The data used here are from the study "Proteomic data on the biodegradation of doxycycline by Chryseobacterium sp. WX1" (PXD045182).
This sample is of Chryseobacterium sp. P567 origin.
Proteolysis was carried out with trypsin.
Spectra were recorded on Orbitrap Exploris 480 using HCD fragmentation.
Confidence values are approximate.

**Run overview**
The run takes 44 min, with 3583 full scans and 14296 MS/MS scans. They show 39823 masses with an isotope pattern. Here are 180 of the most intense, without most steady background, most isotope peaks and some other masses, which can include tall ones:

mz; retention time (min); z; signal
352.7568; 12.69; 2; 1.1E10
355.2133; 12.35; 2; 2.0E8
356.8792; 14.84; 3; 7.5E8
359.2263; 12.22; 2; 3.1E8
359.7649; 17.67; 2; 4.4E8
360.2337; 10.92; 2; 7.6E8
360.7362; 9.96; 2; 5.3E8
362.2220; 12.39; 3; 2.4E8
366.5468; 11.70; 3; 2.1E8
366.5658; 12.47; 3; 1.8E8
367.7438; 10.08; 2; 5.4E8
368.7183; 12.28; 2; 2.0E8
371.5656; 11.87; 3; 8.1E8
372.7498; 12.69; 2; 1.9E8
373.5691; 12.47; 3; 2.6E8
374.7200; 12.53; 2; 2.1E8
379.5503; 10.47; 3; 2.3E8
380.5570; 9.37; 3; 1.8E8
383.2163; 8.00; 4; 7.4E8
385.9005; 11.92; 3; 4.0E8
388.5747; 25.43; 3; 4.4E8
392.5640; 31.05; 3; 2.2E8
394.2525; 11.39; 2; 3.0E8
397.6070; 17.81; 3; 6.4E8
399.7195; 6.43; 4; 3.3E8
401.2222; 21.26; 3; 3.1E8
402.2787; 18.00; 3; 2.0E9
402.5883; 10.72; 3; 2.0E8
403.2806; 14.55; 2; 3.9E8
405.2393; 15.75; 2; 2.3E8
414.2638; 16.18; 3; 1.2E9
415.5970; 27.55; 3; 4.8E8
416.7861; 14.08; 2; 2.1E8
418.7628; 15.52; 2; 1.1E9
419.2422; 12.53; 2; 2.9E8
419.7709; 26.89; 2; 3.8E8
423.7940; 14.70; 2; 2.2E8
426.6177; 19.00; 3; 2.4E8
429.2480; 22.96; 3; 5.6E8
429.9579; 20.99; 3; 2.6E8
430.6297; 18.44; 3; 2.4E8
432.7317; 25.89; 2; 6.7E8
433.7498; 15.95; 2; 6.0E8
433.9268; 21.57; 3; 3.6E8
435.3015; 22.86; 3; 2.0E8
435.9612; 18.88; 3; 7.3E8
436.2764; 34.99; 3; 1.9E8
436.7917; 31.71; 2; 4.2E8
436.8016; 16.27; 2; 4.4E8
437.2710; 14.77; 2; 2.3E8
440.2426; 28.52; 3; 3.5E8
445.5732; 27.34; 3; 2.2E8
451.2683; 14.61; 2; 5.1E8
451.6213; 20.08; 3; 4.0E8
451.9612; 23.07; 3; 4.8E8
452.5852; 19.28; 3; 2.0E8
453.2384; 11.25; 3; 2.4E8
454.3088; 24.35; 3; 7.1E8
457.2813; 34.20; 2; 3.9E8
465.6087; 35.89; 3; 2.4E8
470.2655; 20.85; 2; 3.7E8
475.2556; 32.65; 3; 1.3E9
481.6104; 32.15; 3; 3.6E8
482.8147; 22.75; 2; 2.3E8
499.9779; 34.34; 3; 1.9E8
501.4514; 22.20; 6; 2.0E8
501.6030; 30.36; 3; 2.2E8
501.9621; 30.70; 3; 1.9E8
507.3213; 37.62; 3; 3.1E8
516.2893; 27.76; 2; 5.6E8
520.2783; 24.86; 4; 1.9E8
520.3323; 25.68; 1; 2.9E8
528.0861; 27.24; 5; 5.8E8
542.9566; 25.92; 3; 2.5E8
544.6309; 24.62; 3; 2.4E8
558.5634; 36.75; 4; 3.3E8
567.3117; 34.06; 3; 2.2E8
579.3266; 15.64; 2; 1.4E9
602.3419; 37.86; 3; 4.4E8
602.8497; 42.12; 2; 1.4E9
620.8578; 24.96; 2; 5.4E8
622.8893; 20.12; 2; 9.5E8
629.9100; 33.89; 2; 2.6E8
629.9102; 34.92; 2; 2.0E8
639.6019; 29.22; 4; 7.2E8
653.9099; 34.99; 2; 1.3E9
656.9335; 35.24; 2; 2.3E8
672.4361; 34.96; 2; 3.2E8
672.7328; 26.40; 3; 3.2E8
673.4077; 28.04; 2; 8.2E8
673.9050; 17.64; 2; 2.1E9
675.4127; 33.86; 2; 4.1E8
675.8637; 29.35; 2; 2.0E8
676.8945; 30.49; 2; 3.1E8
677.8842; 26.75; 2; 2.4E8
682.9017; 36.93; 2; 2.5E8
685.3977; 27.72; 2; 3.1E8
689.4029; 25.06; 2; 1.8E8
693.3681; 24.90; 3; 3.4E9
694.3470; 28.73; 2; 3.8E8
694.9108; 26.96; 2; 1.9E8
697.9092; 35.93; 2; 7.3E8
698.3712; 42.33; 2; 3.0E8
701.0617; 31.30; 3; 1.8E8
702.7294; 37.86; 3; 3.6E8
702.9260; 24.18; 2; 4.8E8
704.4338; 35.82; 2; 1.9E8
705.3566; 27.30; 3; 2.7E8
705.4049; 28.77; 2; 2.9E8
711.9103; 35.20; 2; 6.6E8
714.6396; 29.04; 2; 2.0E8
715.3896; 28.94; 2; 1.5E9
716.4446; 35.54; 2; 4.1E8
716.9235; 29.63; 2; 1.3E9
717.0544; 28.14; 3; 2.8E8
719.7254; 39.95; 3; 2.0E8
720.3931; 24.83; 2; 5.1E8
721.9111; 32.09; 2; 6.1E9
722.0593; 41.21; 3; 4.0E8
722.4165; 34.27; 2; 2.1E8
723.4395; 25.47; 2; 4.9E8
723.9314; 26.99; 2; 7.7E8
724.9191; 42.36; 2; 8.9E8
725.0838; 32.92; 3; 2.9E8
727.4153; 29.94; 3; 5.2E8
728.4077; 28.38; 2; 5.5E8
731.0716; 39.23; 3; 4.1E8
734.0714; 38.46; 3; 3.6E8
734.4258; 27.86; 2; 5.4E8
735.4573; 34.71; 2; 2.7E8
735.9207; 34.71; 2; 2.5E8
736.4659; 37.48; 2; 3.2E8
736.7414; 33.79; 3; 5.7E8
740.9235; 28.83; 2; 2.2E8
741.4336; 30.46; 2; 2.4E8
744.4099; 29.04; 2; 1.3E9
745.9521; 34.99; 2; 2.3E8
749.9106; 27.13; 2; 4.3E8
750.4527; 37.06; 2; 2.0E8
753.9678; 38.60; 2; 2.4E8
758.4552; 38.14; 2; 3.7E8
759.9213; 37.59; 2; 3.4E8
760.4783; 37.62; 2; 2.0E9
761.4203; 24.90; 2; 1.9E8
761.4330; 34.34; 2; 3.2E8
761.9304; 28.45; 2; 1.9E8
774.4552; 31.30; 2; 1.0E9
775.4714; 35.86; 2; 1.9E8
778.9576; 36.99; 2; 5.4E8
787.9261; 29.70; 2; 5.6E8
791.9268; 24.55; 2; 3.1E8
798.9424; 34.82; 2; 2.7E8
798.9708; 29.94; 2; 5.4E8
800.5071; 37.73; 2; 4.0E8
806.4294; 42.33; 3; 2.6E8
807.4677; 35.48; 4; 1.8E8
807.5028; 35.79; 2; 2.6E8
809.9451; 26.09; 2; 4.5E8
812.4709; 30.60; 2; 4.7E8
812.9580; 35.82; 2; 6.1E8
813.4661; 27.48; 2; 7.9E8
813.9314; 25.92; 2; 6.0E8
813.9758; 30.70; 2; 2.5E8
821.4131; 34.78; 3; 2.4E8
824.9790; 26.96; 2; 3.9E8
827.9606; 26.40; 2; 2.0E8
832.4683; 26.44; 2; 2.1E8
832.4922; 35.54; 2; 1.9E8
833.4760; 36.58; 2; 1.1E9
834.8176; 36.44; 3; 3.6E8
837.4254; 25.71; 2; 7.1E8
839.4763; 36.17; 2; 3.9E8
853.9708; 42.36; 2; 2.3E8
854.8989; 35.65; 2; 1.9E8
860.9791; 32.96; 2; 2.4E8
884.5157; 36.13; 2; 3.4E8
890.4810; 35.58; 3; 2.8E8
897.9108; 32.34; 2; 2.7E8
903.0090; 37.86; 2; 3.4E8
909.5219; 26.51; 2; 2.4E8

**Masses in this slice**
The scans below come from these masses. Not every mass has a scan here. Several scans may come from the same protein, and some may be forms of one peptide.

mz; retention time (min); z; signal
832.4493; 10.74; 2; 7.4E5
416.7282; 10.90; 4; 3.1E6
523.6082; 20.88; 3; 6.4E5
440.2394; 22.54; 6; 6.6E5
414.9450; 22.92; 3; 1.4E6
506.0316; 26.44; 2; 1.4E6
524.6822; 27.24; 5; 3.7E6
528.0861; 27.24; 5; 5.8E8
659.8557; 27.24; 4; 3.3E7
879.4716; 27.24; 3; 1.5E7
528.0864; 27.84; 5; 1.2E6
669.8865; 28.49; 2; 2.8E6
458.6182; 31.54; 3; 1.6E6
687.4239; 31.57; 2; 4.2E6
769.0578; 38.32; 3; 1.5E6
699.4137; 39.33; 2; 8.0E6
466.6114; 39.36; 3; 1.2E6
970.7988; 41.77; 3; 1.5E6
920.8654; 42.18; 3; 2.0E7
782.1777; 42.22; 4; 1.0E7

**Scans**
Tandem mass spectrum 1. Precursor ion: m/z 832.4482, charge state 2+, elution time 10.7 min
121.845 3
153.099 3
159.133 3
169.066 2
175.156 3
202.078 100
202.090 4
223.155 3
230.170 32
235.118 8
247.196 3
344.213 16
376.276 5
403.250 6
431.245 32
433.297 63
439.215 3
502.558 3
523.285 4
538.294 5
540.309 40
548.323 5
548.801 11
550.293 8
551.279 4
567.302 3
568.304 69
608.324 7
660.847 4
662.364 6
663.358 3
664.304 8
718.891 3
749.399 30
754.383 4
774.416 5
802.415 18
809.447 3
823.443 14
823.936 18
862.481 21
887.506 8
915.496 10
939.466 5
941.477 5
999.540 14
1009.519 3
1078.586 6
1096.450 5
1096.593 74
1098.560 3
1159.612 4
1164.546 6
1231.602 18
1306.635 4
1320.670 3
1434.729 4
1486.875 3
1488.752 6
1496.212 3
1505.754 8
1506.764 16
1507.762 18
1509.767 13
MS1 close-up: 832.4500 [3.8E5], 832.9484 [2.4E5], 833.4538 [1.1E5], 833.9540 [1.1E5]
Interpretation: [TMT6plex]-NSHPHLSNN[Deamidated]GK[TMT6plex] - 0.99
Source protein: Glutamine--fructose-6-phosphate aminotransferase [isomerizing] (glmS, A0A411DPV4, Chryseobacterium indologenes)
Explained peaks:
m/z 230.170: whole tag
m/z 235.118: internal HP
m/z 344.213: b(1)
m/z 376.276: y(1)
m/z 403.250: a(2)
m/z 431.245: b(2)
m/z 433.297: y(2)
m/z 540.309: a(3)
m/z 548.323: y(3)
m/z 548.801: y(8)++
m/z 550.293: b(3)-H2O
m/z 551.279: b(3)-NH3
m/z 568.304: b(3)
m/z 608.324: y(9)-H2O++
m/z 660.847: y(10)++
m/z 662.364: y(4)
m/z 664.304: internal PHLSNN[Deamidated]
m/z 749.399: y(5)
m/z 774.416: a(5)
m/z 802.415: b(5)
m/z 823.443: precursor-H2O++
m/z 823.936: precursor-NH3++
m/z 862.481: y(6)
m/z 887.506: a(6)
m/z 915.496: b(6)
m/z 999.540: y(7)
m/z 1078.586: y(8)-H2O
m/z 1096.593: y(8)
m/z 1098.560: b(8)-H2O
m/z 1231.602: b(9)

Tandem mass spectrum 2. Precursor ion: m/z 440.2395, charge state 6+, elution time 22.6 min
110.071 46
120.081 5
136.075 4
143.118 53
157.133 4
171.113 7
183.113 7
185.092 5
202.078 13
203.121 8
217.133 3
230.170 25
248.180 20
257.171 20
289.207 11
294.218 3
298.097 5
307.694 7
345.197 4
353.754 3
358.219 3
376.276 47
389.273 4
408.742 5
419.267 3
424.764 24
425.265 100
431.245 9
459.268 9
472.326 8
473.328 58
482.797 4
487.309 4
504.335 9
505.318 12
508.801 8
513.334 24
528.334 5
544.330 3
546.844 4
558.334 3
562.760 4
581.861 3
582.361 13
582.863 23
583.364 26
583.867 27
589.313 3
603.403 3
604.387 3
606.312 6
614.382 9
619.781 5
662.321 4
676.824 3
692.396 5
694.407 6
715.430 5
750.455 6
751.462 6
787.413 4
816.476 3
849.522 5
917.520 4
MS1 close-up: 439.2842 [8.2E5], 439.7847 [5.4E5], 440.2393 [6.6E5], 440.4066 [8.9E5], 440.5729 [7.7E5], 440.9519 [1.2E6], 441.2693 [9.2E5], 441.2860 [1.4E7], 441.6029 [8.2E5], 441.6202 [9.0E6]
Interpretation: [TMT6plex]-GLLNSPFEHC[Carbamidomethyl]HVVTTTTHK[TMT6plex] - 0.90
Source protein: Serine hydroxymethyltransferase (glyA, A0AAD0YTT6, Chryseobacterium indologenes)
Explained peaks:
m/z 110.071: Imm-H
m/z 120.081: Imm-F
m/z 230.170: whole tag
m/z 257.171: y(2)++
m/z 307.694: y(3)++
m/z 358.219: y(4)++
m/z 376.276: y(1)
m/z 408.742: y(5)++
m/z 459.268: y(6)++
m/z 508.801: y(7)++
m/z 513.334: y(2)
m/z 558.334: y(8)++
m/z 614.382: y(3)
m/z 715.430: y(4)
m/z 816.476: y(5)
m/z 917.520: y(6)

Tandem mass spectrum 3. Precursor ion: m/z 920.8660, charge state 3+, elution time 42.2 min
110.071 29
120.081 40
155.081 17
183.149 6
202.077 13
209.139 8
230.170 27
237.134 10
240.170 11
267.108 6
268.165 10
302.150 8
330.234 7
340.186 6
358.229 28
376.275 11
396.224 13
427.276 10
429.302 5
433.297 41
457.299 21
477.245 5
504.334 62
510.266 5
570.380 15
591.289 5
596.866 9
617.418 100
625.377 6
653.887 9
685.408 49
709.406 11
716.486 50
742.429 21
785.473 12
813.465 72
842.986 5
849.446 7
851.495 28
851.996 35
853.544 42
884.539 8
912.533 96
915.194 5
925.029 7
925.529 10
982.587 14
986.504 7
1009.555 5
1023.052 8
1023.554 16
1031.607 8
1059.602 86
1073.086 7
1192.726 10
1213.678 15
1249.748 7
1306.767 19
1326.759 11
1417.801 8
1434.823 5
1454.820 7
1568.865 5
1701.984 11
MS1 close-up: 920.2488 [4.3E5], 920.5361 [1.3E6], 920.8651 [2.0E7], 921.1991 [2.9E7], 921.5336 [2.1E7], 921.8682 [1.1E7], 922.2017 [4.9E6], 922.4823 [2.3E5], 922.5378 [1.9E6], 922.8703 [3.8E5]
Interpretation: [TMT6plex]-QVLDGAVFPGIQGGPLEHVIAGK[TMT6plex] - 0.99
Source protein: Serine hydroxymethyltransferase (glyA, A0AAD0YTT6, Chryseobacterium indologenes)
Explained peaks:
m/z 110.071: Imm-H
m/z 120.081: Imm-F
m/z 155.081: internal PG
m/z 209.139: internal HV-CO
m/z 230.170: whole tag
m/z 237.134: internal HV
m/z 267.108: internal EH
m/z 268.165: internal PGI
m/z 302.150: internal FPG
m/z 330.234: a(1)
m/z 340.186: internal PLE
m/z 358.229: b(1)
m/z 376.275: y(1)
m/z 396.224: internal PGIQ
m/z 427.276: y(6)++
m/z 429.302: a(2)
m/z 433.297: y(2)
m/z 457.299: b(2)
m/z 477.245: internal PLEH
m/z 504.334: y(3)
m/z 510.266: internal PGIQGG
m/z 570.380: b(3)
m/z 596.866: y(9)++
m/z 617.418: y(4)
m/z 625.377: y(10)++
m/z 653.887: y(11)++
m/z 685.408: b(4)
m/z 709.406: y(12)-NH3++
m/z 716.486: y(5)
m/z 742.429: b(5)
m/z 785.473: a(6)
m/z 813.465: b(6)
m/z 842.986: y(15)-NH3++
m/z 851.495: y(15)++
m/z 851.996: y(15)++ iso1
m/z 853.544: y(6)
m/z 884.539: a(7)
m/z 912.533: b(7)
m/z 915.194: precursor-NH3+++
m/z 925.029: y(16)++
m/z 925.529: y(16)++ iso1
m/z 982.587: y(7)
m/z 1023.052: b(18)++
m/z 1023.554: b(18)++ iso1
m/z 1031.607: a(8)
m/z 1059.602: b(8)
m/z 1192.726: y(9)
m/z 1213.678: b(10)
m/z 1249.748: y(10)
m/z 1306.767: y(11)
m/z 1326.759: b(11)
m/z 1417.801: y(12)-NH3
m/z 1434.823: y(12)
m/z 1454.820: b(12)
m/z 1568.865: b(14)
m/z 1701.984: y(15)

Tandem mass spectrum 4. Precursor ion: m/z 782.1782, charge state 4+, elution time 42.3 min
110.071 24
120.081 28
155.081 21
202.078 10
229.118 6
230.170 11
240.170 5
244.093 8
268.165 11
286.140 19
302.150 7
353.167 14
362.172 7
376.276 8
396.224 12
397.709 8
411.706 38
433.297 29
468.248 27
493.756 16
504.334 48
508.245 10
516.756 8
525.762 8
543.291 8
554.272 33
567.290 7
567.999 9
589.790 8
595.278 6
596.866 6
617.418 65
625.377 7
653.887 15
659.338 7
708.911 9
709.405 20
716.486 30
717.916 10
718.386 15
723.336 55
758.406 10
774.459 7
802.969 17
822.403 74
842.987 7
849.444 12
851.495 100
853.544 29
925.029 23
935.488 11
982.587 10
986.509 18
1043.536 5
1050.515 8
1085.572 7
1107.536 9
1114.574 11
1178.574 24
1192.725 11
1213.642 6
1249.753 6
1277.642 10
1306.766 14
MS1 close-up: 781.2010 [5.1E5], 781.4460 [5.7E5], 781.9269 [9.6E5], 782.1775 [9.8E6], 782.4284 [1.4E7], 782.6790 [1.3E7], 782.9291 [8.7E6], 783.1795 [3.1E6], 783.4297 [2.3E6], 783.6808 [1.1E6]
Compared with scan 3, this peptide measures about 365.11 Da heavier. Shared peaks include scan 3's y(9), y(9)++, y(10), y(10)++, y(11), y(11)++, y(15)++ and y(16)++. Moved by the same mass: that scan's b(1) to 723.336 (b(4) here), b(2) to 822.403 (b(5) here), b(3) to 935.488 (b(6) here), b(4) to 1050.515 (b(7) here), b(5) to 1107.536 (b(8) here).
Interpretation: [TMT6plex]-M[Oxidation]MSQVLDGAVFPGIQGGPLEHVIAGK[TMT6plex] - 0.65; [TMT6plex]-MM[Oxidation]SQVLDGAVFPGIQGGPLEHVIAGK[TMT6plex] - 0.35
The site of the modification is ambiguous.
Source protein: Serine hydroxymethyltransferase (glyA, A0AAD0YTT6, Chryseobacterium indologenes)
Explained peaks for the leading candidate:
m/z 110.071: Imm-H
m/z 120.081: Imm-F
m/z 155.081: internal PG
m/z 229.118: internal LD
m/z 230.170: whole tag
m/z 244.093: internal DGA
m/z 268.165: internal PGI
m/z 286.140: internal LDG
m/z 302.150: internal FPG
m/z 376.276: y(1)
m/z 396.224: internal PGIQ
m/z 433.297: y(2)
m/z 504.334: y(3)
m/z 508.245: b(2)
m/z 567.999: y(15)+++
m/z 595.278: b(3)
m/z 596.866: y(9)++
m/z 617.418: y(4)
m/z 625.377: y(10)++
m/z 653.887: y(11)++
m/z 659.338: b(4)-CH4SO
m/z 708.911: y(12)-H2O++
m/z 709.405: y(12)-NH3++
m/z 716.486: y(5)
m/z 717.916: y(12)++
m/z 723.336: b(4)
m/z 758.406: b(5)-CH4SO
m/z 774.459: y(13)++
m/z 802.969: y(14)++
m/z 822.403: b(5)
m/z 842.987: y(15)-NH3++
m/z 851.495: y(15)++
m/z 853.544: y(6)
m/z 925.029: y(16)++
m/z 935.488: b(6)
m/z 982.587: y(7)
m/z 1043.536: b(8)-CH4SO
m/z 1050.515: b(7)
m/z 1107.536: b(8)
m/z 1114.574: b(9)-CH4SO
m/z 1178.574: b(9)
m/z 1192.725: y(9)
m/z 1213.642: b(10)-CH4SO
m/z 1249.753: y(10)
m/z 1277.642: b(10)
m/z 1306.766: y(11)

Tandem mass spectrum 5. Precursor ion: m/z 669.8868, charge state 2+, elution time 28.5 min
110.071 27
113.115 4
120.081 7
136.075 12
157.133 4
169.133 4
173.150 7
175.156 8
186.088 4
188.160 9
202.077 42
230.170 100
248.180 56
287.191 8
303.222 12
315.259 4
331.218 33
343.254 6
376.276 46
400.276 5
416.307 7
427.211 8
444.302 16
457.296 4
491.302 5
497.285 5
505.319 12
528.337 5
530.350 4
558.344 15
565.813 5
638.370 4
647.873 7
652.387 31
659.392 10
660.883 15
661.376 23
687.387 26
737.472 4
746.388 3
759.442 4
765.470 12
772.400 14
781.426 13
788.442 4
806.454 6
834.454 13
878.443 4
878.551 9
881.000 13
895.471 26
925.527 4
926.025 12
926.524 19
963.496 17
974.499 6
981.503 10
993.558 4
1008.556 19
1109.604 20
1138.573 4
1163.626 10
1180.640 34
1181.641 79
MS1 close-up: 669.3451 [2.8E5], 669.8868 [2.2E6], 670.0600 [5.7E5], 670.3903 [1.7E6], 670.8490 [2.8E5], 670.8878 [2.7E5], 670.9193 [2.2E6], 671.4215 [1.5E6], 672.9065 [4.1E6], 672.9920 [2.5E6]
Interpretation: [TMT6plex]-TLNQ[Deamidated]FEK[TMT6plex] - 0.99
Source protein: TIR domain-containing protein (SAMN05421785_101673, A0A1N7KR78, Chryseobacterium gambrini)
Explained peaks:
m/z 120.081: Imm-F
m/z 230.170: whole tag
m/z 303.222: a(1)
m/z 331.218: b(1)
m/z 376.276: y(1)
m/z 416.307: a(2)
m/z 444.302: b(2)
m/z 505.319: y(2)
m/z 530.350: a(3)
m/z 558.344: b(3)
m/z 652.387: y(3)
m/z 659.392: a(4)
m/z 660.883: precursor-H2O++
m/z 661.376: precursor-NH3++
m/z 687.387: b(4)
m/z 781.426: y(4)
m/z 834.454: b(5)
m/z 878.443: y(5)-NH3
m/z 895.471: y(5)
m/z 963.496: b(6)
m/z 1008.556: y(6)

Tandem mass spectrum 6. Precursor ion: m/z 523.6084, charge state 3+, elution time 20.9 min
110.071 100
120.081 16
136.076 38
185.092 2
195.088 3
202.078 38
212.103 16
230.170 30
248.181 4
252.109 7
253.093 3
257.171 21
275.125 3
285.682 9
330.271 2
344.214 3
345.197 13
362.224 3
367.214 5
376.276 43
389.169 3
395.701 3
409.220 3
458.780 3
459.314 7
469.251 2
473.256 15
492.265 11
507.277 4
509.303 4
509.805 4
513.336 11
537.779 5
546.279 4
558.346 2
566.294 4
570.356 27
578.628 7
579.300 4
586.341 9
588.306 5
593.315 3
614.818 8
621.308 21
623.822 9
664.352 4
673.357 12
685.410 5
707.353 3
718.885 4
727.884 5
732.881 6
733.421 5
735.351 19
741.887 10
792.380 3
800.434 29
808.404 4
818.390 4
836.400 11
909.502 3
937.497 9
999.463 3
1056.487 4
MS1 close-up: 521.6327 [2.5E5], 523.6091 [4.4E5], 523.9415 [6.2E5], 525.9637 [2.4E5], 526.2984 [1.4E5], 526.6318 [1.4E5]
Interpretation: [TMT6plex]-DFENTYGHK[TMT6plex] - 0.99
Source protein: Serine hydroxymethyltransferase (glyA, A0AAD0YTT6, Chryseobacterium indologenes)
Explained peaks:
m/z 110.071: Imm-H
m/z 120.081: Imm-F
m/z 136.076: Imm-Y
m/z 195.088: internal GH
m/z 230.170: whole tag
m/z 257.171: y(2)++
m/z 285.682: y(3)++
m/z 345.197: b(1)
m/z 367.214: y(4)++
m/z 376.276: y(1)
m/z 409.220: y(5)-NH3++
m/z 492.265: b(2)
m/z 513.336: y(2)
m/z 570.356: y(3)
m/z 593.315: a(3)
m/z 621.308: b(3)
m/z 707.353: a(4)
m/z 733.421: y(4)
m/z 735.351: b(4)
m/z 808.404: a(5)
m/z 818.390: b(5)-H2O
m/z 836.400: b(5)
m/z 999.463: b(6)
m/z 1056.487: b(7)

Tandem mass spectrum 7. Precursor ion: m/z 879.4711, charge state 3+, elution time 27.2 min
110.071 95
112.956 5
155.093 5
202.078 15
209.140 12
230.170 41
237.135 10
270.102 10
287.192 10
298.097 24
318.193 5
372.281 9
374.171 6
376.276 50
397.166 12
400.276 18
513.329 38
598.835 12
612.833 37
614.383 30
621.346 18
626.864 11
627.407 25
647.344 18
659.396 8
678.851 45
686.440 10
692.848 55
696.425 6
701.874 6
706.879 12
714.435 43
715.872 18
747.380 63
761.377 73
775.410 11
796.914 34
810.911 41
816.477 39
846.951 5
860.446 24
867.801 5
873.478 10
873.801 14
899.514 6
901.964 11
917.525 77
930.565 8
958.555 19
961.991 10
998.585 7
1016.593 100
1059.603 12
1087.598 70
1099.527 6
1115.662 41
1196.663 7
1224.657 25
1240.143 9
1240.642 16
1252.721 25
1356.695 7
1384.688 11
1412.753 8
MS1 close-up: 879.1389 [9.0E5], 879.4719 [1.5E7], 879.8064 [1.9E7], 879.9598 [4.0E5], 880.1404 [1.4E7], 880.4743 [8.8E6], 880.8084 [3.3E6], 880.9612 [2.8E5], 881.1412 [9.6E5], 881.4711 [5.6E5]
Same neutral mass as scan 2, at another charge, but 5 min later. Shared peaks include that scan's y(1), y(3), y(5) and y(6).
Interpretation: [TMT6plex]-GLLNSPFEHC[Carbamidomethyl]HVVTTTTHK[TMT6plex] - 0.99
Source protein: Serine hydroxymethyltransferase (glyA, A0AAD0YTT6, Chryseobacterium indologenes)
Explained peaks:
m/z 110.071: Imm-H
m/z 209.140: internal HV-CO
m/z 230.170: whole tag
m/z 237.135: internal HV
m/z 270.102: internal HC[Carbamidomethyl]-CO
m/z 287.192: b(1)
m/z 298.097: internal HC[Carbamidomethyl]
m/z 372.281: a(2)
m/z 374.171: internal PFE
m/z 376.276: y(1)
m/z 397.166: internal C[Carbamidomethyl]HV
m/z 400.276: b(2)
m/z 612.833: b(9)++
m/z 614.383: y(3)
m/z 626.864: y(9)++
m/z 627.407: b(4)
m/z 686.440: a(5)
m/z 692.848: b(10)++
m/z 696.425: b(5)-H2O
m/z 706.879: y(10)++
m/z 714.435: b(5)
m/z 761.377: b(11)++
m/z 775.410: y(11)++
m/z 810.911: b(12)++
m/z 816.477: y(5)
m/z 860.446: b(13)++
m/z 873.801: precursor-NH3+++
m/z 899.514: y(6)-H2O
m/z 901.964: b(14)-H2O++
m/z 917.525: y(6)
m/z 930.565: a(7)
m/z 958.555: b(7)
m/z 961.991: y(14)++
m/z 998.585: y(7)-H2O
m/z 1016.593: y(7)
m/z 1059.603: a(8)
m/z 1087.598: b(8)
m/z 1115.662: y(8)
m/z 1196.663: a(9)
m/z 1224.657: b(9)
m/z 1252.721: y(9)
m/z 1356.695: a(10)
m/z 1384.688: b(10)
m/z 1412.753: y(10)

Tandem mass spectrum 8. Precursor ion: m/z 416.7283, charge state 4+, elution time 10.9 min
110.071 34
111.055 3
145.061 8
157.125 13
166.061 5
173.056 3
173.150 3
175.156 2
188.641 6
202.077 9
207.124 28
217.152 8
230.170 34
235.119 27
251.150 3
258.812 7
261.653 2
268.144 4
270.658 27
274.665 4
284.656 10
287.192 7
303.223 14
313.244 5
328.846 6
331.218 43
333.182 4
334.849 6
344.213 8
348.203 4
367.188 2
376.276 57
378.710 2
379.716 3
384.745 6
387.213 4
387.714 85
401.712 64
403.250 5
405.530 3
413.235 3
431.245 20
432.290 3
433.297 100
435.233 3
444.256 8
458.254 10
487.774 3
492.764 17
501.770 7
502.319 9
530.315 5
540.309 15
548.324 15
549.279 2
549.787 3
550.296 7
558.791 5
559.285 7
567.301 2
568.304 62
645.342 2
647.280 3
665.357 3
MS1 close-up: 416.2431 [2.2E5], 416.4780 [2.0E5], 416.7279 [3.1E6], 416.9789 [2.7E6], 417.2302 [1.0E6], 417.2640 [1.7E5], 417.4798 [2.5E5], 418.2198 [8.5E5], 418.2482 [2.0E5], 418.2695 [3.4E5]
The same neutral mass as scan 1, at another charge and at about the same time. The peaks in common include that scan's b(1), b(2), b(3), y(1), y(2) and y(3).
Interpretation: [TMT6plex]-NSHPHLSNN[Deamidated]GK[TMT6plex] - 0.99
Source protein: Glutamine--fructose-6-phosphate aminotransferase [isomerizing] (glmS, A0A411DPV4, Chryseobacterium indologenes)
Explained peaks:
m/z 110.071: Imm-H
m/z 145.061: internal N[Deamidated]G-CO
m/z 173.056: internal N[Deamidated]G
m/z 188.641: y(1)++
m/z 207.124: internal HP-CO
m/z 217.152: y(2)++
m/z 230.170: whole tag
m/z 235.119: internal HP
m/z 251.150: internal HL
m/z 268.144: b(5)+++
m/z 274.665: y(3)++
m/z 284.656: b(3)++
m/z 333.182: b(4)++
m/z 334.849: b(7)+++
m/z 344.213: b(1)
m/z 348.203: internal PHL
m/z 376.276: y(1)
m/z 401.712: b(5)++
m/z 403.250: a(2)
m/z 413.235: b(2)-H2O
m/z 431.245: b(2)
m/z 433.297: y(2)
m/z 435.233: internal PHLS
m/z 458.254: b(6)++
m/z 492.764: b(7)-H2O++
m/z 501.770: b(7)++
m/z 530.315: y(3)-H2O
m/z 540.309: a(3)
m/z 548.324: y(3)
m/z 549.279: internal PHLSN
m/z 549.787: b(8)-H2O++
m/z 550.296: b(3)-H2O
m/z 558.791: b(8)++
m/z 568.304: b(3)
m/z 645.342: y(4)-NH3
m/z 665.357: b(4)

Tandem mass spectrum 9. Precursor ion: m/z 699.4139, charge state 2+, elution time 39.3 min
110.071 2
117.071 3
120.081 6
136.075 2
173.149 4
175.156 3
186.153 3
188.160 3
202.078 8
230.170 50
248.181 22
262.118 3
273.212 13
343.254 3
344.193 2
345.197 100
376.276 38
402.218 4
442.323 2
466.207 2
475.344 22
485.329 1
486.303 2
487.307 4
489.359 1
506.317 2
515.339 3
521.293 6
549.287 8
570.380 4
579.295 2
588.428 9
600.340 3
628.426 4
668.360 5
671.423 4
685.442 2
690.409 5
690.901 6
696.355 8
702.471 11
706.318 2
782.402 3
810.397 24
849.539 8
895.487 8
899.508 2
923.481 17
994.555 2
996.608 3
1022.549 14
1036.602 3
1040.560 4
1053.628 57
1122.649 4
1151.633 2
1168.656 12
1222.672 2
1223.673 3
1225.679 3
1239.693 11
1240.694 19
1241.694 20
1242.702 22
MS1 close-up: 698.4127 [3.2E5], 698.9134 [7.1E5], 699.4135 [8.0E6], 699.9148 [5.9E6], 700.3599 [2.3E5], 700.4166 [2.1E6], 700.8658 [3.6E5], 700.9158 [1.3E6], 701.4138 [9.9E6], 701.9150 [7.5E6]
Interpretation: [TMT6plex]-N[Deamidated]GFFNIVK[TMT6plex] - 0.99
Source protein: PepSY domain-containing protein (EG352_14395, A0AAD0YX31, Chryseobacterium indologenes)
Explained peaks:
m/z 120.081: Imm-F
m/z 230.170: whole tag
m/z 262.118: internal FN
m/z 345.197: b(1)
m/z 376.276: y(1)
m/z 402.218: b(2)
m/z 466.207: internal GFFN
m/z 475.344: y(2)
m/z 521.293: a(3)
m/z 549.287: b(3)
m/z 588.428: y(3)
m/z 668.360: a(4)
m/z 685.442: y(4)-NH3
m/z 690.409: precursor-H2O++
m/z 690.901: precursor-NH3++
m/z 696.355: b(4)
m/z 702.471: y(4)
m/z 782.402: a(5)
m/z 810.397: b(5)
m/z 849.539: y(5)
m/z 895.487: a(6)
m/z 923.481: b(6)
m/z 994.555: a(7)
m/z 996.608: y(6)
m/z 1022.549: b(7)
m/z 1036.602: y(7)-NH3
m/z 1053.628: y(7)

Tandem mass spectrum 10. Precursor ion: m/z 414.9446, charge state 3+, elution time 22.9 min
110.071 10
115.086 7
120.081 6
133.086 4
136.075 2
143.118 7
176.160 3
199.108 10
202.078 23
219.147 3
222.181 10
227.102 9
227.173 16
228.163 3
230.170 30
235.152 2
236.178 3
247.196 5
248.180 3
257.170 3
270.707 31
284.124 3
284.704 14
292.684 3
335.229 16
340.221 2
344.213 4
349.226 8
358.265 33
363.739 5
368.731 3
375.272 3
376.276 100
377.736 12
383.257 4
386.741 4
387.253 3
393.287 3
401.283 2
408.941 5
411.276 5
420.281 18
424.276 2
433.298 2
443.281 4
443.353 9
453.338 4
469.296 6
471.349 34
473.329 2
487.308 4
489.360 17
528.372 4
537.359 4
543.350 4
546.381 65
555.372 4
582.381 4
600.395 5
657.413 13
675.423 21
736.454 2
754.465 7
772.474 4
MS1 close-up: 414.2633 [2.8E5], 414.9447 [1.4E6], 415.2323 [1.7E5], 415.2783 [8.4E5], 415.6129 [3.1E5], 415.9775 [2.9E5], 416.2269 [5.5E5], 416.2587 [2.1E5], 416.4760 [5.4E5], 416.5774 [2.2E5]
Interpretation: [TMT6plex]-KLPEGIK[TMT6plex] - 0.80; K[TMT6plex]LPEGIK[TMT6plex] - 0.10
The site of the modification is ambiguous.
Source protein: Gliding motility protein (AOB46_09065, A0A0N0IWM2, Chryseobacterium indologenes)
Explained peaks for the leading candidate:
m/z 199.108: internal PE-CO
m/z 227.102: internal PE
m/z 227.173: b(2)-H2O++
m/z 230.170: whole tag
m/z 236.178: b(2)++
m/z 284.124: internal PEG
m/z 284.704: b(3)++
m/z 340.221: b(4)-H2O++
m/z 349.226: b(4)++
m/z 358.265: b(1)
m/z 368.731: b(5)-H2O++
m/z 376.276: y(1)
m/z 377.736: b(5)++
m/z 386.741: y(5)++
m/z 408.941: precursor-H2O+++
m/z 443.281: y(6)++
m/z 443.353: a(2)
m/z 453.338: b(2)-H2O
m/z 471.349: b(2)
m/z 489.360: y(2)
m/z 528.372: y(3)-H2O
m/z 546.381: y(3)
m/z 657.413: y(4)-H2O
m/z 675.423: y(4)
m/z 736.454: b(5)-H2O
m/z 754.465: b(5)
m/z 772.474: y(5)

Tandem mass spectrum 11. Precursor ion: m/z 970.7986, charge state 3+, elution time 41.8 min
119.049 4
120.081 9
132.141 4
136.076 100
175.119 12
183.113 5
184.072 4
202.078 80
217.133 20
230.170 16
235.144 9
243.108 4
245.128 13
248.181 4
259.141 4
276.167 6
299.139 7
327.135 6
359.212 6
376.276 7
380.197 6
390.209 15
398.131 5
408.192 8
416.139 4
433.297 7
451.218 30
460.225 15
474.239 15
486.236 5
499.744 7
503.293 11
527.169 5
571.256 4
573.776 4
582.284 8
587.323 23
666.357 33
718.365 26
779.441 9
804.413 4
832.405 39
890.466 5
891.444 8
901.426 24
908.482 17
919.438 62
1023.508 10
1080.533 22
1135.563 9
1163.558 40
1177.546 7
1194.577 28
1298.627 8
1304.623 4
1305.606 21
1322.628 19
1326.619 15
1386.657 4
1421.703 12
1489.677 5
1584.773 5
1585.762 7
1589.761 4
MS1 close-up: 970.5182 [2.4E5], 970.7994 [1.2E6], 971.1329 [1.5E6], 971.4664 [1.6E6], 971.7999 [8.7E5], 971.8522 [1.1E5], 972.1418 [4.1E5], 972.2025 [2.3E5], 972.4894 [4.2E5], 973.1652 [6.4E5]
Interpretation: [TMT6plex]-EDIMNSPFYYVQNGDEIYLNTR - 0.99
Source protein: Gliding motility protein (AOB46_09065, A0A0N0IWM2, Chryseobacterium indologenes)
Explained peaks:
m/z 120.081: Imm-F
m/z 136.076: Imm-Y
m/z 175.119: y(1)
m/z 217.133: internal PF-CO
m/z 230.170: whole tag
m/z 243.108: internal QN
m/z 245.128: internal PF
m/z 259.141: y(2)-NH3
m/z 276.167: y(2)
m/z 299.139: internal YY-CO
m/z 327.135: internal YY
m/z 359.212: b(1)
m/z 390.209: y(3)
m/z 408.192: internal PFY
m/z 416.139: internal NGDE
m/z 474.239: b(2)
m/z 503.293: y(4)
m/z 571.256: internal PFYY
m/z 587.323: b(3)
m/z 666.357: y(5)
m/z 718.365: b(4)
m/z 779.441: y(6)
m/z 804.413: a(5)
m/z 832.405: b(5)
m/z 890.466: y(7)-H2O
m/z 891.444: a(6)
m/z 901.426: b(6)-H2O
m/z 908.482: y(7)
m/z 919.438: b(6)
m/z 1023.508: y(8)
m/z 1080.533: y(9)
m/z 1135.563: a(8)
m/z 1163.558: b(8)
m/z 1177.546: y(10)-NH3
m/z 1194.577: y(10)
m/z 1298.627: a(9)
m/z 1304.623: y(11)-H2O
m/z 1305.606: y(11)-NH3
m/z 1322.628: y(11)
m/z 1326.619: b(9)
m/z 1421.703: y(12)
m/z 1489.677: b(10)
m/z 1584.773: y(13)

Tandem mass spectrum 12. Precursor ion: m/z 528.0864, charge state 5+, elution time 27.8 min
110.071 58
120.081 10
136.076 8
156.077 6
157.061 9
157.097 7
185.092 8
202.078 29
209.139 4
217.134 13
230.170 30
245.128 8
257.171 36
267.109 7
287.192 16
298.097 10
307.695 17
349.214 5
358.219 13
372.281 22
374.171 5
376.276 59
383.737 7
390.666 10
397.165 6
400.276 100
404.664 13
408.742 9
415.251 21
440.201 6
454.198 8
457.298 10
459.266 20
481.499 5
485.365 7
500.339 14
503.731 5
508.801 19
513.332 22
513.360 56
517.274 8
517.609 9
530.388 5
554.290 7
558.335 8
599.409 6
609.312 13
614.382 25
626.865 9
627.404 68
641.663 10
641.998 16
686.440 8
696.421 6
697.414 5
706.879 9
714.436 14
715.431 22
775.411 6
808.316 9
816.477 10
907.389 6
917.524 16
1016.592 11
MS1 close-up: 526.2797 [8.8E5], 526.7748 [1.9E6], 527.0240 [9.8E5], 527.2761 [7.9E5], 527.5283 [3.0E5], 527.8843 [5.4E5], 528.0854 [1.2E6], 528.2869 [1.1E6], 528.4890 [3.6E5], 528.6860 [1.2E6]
Same neutral mass as scan 2, in a different charge state, but 5 min later. The peaks in common include scan 2's y(4), y(4)++, y(5), y(5)++, y(6), y(6)++, y(7)++ and y(8)++.
Interpretation: [TMT6plex]-GLLNSPFEHC[Carbamidomethyl]HVVTTTTHK[TMT6plex] - 0.99
Source protein: Serine hydroxymethyltransferase (glyA, A0AAD0YTT6, Chryseobacterium indologenes)
Explained peaks:
m/z 110.071: Imm-H
m/z 120.081: Imm-F
m/z 157.097: internal SP-CO
m/z 185.092: internal SP
m/z 217.134: internal PF-CO
m/z 230.170: whole tag
m/z 245.128: internal PF
m/z 257.171: y(2)++
m/z 267.109: internal EH
m/z 287.192: b(1)
m/z 298.097: internal HC[Carbamidomethyl]
m/z 307.695: y(3)++
m/z 349.214: y(4)-H2O++
m/z 358.219: y(4)++
m/z 372.281: a(2)
m/z 374.171: internal PFE
m/z 376.276: y(1)
m/z 397.165: internal C[Carbamidomethyl]HV
m/z 400.276: b(2)
m/z 408.742: y(5)++
m/z 459.266: y(6)++
m/z 485.365: a(3)
m/z 508.801: y(7)++
m/z 513.332: y(2)
m/z 513.360: b(3)
m/z 517.274: y(11)+++
m/z 517.609: y(11)+++ iso1
m/z 558.335: y(8)++
m/z 599.409: a(4)
m/z 609.312: y(13)+++
m/z 614.382: y(3)
m/z 626.865: y(9)++
m/z 627.404: b(4)
m/z 641.663: y(14)+++
m/z 641.998: y(14)+++ iso1
m/z 686.440: a(5)
m/z 696.421: b(5)-H2O
m/z 697.414: b(5)-NH3
m/z 706.879: y(10)++
m/z 714.436: b(5)
m/z 715.431: y(4)
m/z 775.411: y(11)++
m/z 808.316: internal PFEHC[Carbamidomethyl]H
m/z 816.477: y(5)
m/z 917.524: y(6)
m/z 1016.592: y(7)

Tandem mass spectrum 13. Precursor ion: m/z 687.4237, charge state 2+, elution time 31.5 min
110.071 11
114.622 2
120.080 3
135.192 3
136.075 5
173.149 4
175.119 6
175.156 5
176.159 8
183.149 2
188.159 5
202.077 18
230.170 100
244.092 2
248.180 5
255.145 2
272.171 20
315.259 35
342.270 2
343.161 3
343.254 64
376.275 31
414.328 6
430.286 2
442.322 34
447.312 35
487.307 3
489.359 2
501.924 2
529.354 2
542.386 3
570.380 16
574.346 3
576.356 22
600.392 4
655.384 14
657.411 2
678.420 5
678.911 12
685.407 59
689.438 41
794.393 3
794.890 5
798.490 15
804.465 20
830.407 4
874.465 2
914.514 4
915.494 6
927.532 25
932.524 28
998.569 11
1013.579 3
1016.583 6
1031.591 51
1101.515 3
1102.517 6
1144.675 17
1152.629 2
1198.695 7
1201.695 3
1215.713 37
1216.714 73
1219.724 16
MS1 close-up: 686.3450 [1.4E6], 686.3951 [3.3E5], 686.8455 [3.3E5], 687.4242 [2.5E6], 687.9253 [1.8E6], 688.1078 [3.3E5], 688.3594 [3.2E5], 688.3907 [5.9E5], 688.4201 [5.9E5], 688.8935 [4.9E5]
Interpretation: [TMT6plex]-IVQDIEAK[TMT6plex] - 0.99
Source protein: Glycosyltransferase (EU348_16715, A0A411DQY0, Chryseobacterium indologenes)
Explained peaks:
m/z 230.170: whole tag
m/z 244.092: internal QD
m/z 315.259: a(1)
m/z 343.161: internal VQD
m/z 343.254: b(1)
m/z 376.275: y(1)
m/z 414.328: a(2)
m/z 430.286: y(2)-NH3
m/z 442.322: b(2)
m/z 447.312: y(2)
m/z 542.386: a(3)
m/z 570.380: b(3)
m/z 576.356: y(3)
m/z 657.411: a(4)
m/z 678.420: precursor-H2O++
m/z 678.911: precursor-NH3++
m/z 685.407: b(4)
m/z 689.438: y(4)
m/z 798.490: b(5)
m/z 804.465: y(5)
m/z 914.514: y(6)-H2O
m/z 915.494: y(6)-NH3
m/z 927.532: b(6)
m/z 932.524: y(6)
m/z 998.569: b(7)
m/z 1013.579: y(7)-H2O
m/z 1031.591: y(7)

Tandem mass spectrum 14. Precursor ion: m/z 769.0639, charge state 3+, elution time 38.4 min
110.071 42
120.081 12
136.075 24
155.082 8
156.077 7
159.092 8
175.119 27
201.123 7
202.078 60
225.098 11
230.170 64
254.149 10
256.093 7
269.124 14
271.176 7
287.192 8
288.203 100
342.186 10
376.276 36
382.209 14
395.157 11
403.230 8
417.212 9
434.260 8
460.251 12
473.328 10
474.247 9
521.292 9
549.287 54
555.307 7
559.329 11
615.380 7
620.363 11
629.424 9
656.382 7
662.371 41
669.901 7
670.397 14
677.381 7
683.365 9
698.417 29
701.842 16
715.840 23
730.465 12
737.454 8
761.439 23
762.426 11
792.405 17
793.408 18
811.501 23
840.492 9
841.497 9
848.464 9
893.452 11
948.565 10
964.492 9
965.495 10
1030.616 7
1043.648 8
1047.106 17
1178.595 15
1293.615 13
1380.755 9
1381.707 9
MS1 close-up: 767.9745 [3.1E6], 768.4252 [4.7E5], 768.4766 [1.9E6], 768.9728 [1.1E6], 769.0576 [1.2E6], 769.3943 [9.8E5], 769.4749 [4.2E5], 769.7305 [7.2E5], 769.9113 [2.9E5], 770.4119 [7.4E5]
Interpretation: [TMT6plex]-GFDIVSGGTDN[Deamidated]HLM[Oxidation]LVDLR - 0.95
Source protein: Serine hydroxymethyltransferase (glyA, A0AAD0YTT6, Chryseobacterium indologenes)
Explained peaks:
m/z 110.071: Imm-H
m/z 120.081: Imm-F
m/z 175.119: y(1)
m/z 230.170: whole tag
m/z 271.176: y(2)-NH3
m/z 287.192: b(1)
m/z 288.203: y(2)
m/z 403.230: y(3)
m/z 434.260: b(2)
m/z 521.292: a(3)
m/z 549.287: b(3)
m/z 615.380: y(5)
m/z 662.371: b(4)
m/z 698.417: y(6)-CH4SO
m/z 715.840: b(12)++
m/z 761.439: b(5)
m/z 811.501: y(7)-CH4SO
m/z 848.464: b(6)
m/z 948.565: y(8)-CH4SO
m/z 1178.595: b(10)
m/z 1293.615: b(11)

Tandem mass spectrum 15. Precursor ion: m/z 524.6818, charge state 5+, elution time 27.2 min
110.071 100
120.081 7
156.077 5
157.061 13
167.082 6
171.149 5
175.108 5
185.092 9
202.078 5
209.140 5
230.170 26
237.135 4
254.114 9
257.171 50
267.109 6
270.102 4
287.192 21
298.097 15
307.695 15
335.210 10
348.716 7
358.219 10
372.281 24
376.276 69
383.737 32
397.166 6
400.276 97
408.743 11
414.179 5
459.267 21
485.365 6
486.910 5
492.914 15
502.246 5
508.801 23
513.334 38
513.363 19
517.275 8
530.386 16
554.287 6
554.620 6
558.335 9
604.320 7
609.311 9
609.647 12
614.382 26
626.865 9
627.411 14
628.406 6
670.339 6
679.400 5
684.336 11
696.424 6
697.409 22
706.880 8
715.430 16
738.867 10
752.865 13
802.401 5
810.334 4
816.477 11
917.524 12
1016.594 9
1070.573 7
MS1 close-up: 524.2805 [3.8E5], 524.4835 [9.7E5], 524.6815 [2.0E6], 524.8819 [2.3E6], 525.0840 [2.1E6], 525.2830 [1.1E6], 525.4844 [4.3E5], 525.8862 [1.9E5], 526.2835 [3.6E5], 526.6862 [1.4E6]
Relative to scan 7, the neutral mass is about 17.02 Da lighter. The peaks in common include scan 7's b(2), y(1), y(3), y(5), y(6), y(7), y(9)++ and y(10)++. Moved by the same mass, divided by the ion's charge: scan 7's b(5) to 697.409, b(8) to 1070.573, b(9)++ to 604.320, b(10)++ to 684.336, b(11)++ to 752.865.
Interpretation: [TMT6plex]-GLLN[Ammonia-loss]SPFEHC[Carbamidomethyl]HVVTTTTHK[TMT6plex] - 0.55
Source protein: Serine hydroxymethyltransferase (glyA, A0AAD0YTT6, Chryseobacterium indologenes), if the peptide is right
Explained peaks:
m/z 110.071: Imm-H
m/z 120.081: Imm-F
m/z 167.082: internal SP-H2O
m/z 185.092: internal SP
m/z 209.140: internal HV-CO
m/z 230.170: whole tag
m/z 237.135: internal HV
m/z 257.171: y(2)++
m/z 267.109: internal EH
m/z 270.102: internal HC[Carbamidomethyl]-CO
m/z 287.192: b(1)
m/z 298.097: internal HC[Carbamidomethyl]
m/z 307.695: y(3)++
m/z 358.219: y(4)++
m/z 372.281: a(2)
m/z 376.276: y(1)
m/z 397.166: internal C[Carbamidomethyl]HV
m/z 400.276: b(2)
m/z 408.743: y(5)++
m/z 414.179: internal FEH
m/z 459.267: y(6)++
m/z 485.365: a(3)
m/z 502.246: b(11)+++
m/z 508.801: y(7)++
m/z 513.334: y(2)
m/z 513.363: b(3)
m/z 517.275: y(11)+++
m/z 558.335: y(8)++
m/z 604.320: b(9)++
m/z 609.311: y(13)+++
m/z 609.647: y(13)+++ iso1
m/z 614.382: y(3)
m/z 626.865: y(9)++
m/z 679.400: b(5)-H2O
m/z 684.336: b(10)++
m/z 697.409: b(5)
m/z 706.880: y(10)++
m/z 715.430: y(4)
m/z 752.865: b(11)++
m/z 802.401: b(12)++
m/z 816.477: y(5)
m/z 917.524: y(6)
m/z 1016.594: y(7)
m/z 1070.573: b(8)

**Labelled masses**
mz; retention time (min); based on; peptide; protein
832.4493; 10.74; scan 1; [TMT6plex]-NSHPHLSNN[Deamidated]GK[TMT6plex]; glmS
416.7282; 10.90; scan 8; [TMT6plex]-NSHPHLSNN[Deamidated]GK[TMT6plex]; glmS
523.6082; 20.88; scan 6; [TMT6plex]-DFENTYGHK[TMT6plex]; glyA
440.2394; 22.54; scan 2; [TMT6plex]-GLLNSPFEHC[Carbamidomethyl]HVVTTTTHK[TMT6plex]; glyA
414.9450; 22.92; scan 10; [TMT6plex]-KLPEGIK[TMT6plex] (site uncertain); Gliding motility protein (A0A0N0IWM2)
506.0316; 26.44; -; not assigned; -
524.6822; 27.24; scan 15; [TMT6plex]-GLLN[Ammonia-loss]SPFEHC[Carbamidomethyl]HVVTTTTHK[TMT6plex] (uncertain); glyA, if the peptide is right
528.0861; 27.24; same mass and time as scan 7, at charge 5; [TMT6plex]-GLLNSPFEHC[Carbamidomethyl]HVVTTTTHK[TMT6plex]; glyA
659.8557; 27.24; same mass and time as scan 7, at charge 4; [TMT6plex]-GLLNSPFEHC[Carbamidomethyl]HVVTTTTHK[TMT6plex]; glyA
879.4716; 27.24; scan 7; [TMT6plex]-GLLNSPFEHC[Carbamidomethyl]HVVTTTTHK[TMT6plex]; glyA
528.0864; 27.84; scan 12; [TMT6plex]-GLLNSPFEHC[Carbamidomethyl]HVVTTTTHK[TMT6plex]; glyA
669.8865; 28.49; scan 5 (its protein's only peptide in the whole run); [TMT6plex]-TLNQ[Deamidated]FEK[TMT6plex]; TIR domain-containing protein (A0A1N7KR78) (rests on one peptide)
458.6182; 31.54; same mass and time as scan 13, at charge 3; [TMT6plex]-IVQDIEAK[TMT6plex]; Glycosyltransferase (A0A411DQY0)
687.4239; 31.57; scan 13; [TMT6plex]-IVQDIEAK[TMT6plex]; Glycosyltransferase (A0A411DQY0)
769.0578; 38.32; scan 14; [TMT6plex]-GFDIVSGGTDN[Deamidated]HLM[Oxidation]LVDLR; glyA
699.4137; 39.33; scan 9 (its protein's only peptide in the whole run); [TMT6plex]-N[Deamidated]GFFNIVK[TMT6plex]; PepSY domain-containing protein (A0AAD0YX31) (rests on one peptide)
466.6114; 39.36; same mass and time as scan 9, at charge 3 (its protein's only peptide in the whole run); [TMT6plex]-N[Deamidated]GFFNIVK[TMT6plex]; PepSY domain-containing protein (A0AAD0YX31) (rests on one peptide)
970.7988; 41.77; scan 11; [TMT6plex]-EDIMNSPFYYVQNGDEIYLNTR; Gliding motility protein (A0A0N0IWM2)
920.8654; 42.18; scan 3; [TMT6plex]-QVLDGAVFPGIQGGPLEHVIAGK[TMT6plex]; glyA
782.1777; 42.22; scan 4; [TMT6plex]-M[Oxidation]MSQVLDGAVFPGIQGGPLEHVIAGK[TMT6plex] (site uncertain); glyA

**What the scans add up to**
- Scans 2, 3, 4, 6, 7, 12 and 14: 5 peptides of Serine hydroxymethyltransferase (glyA, A0AAD0YTT6, Chryseobacterium indologenes). These scans cover residues 201-219, 234-242, 250-275 and 309-327 of its 421 residues. Scan 15 may belong here too.
- Scans 10 and 11: 2 peptides of Gliding motility protein (AOB46_09065, A0A0N0IWM2, Chryseobacterium indologenes). These scans cover residues 215-221 and 230-251 of its 286 residues.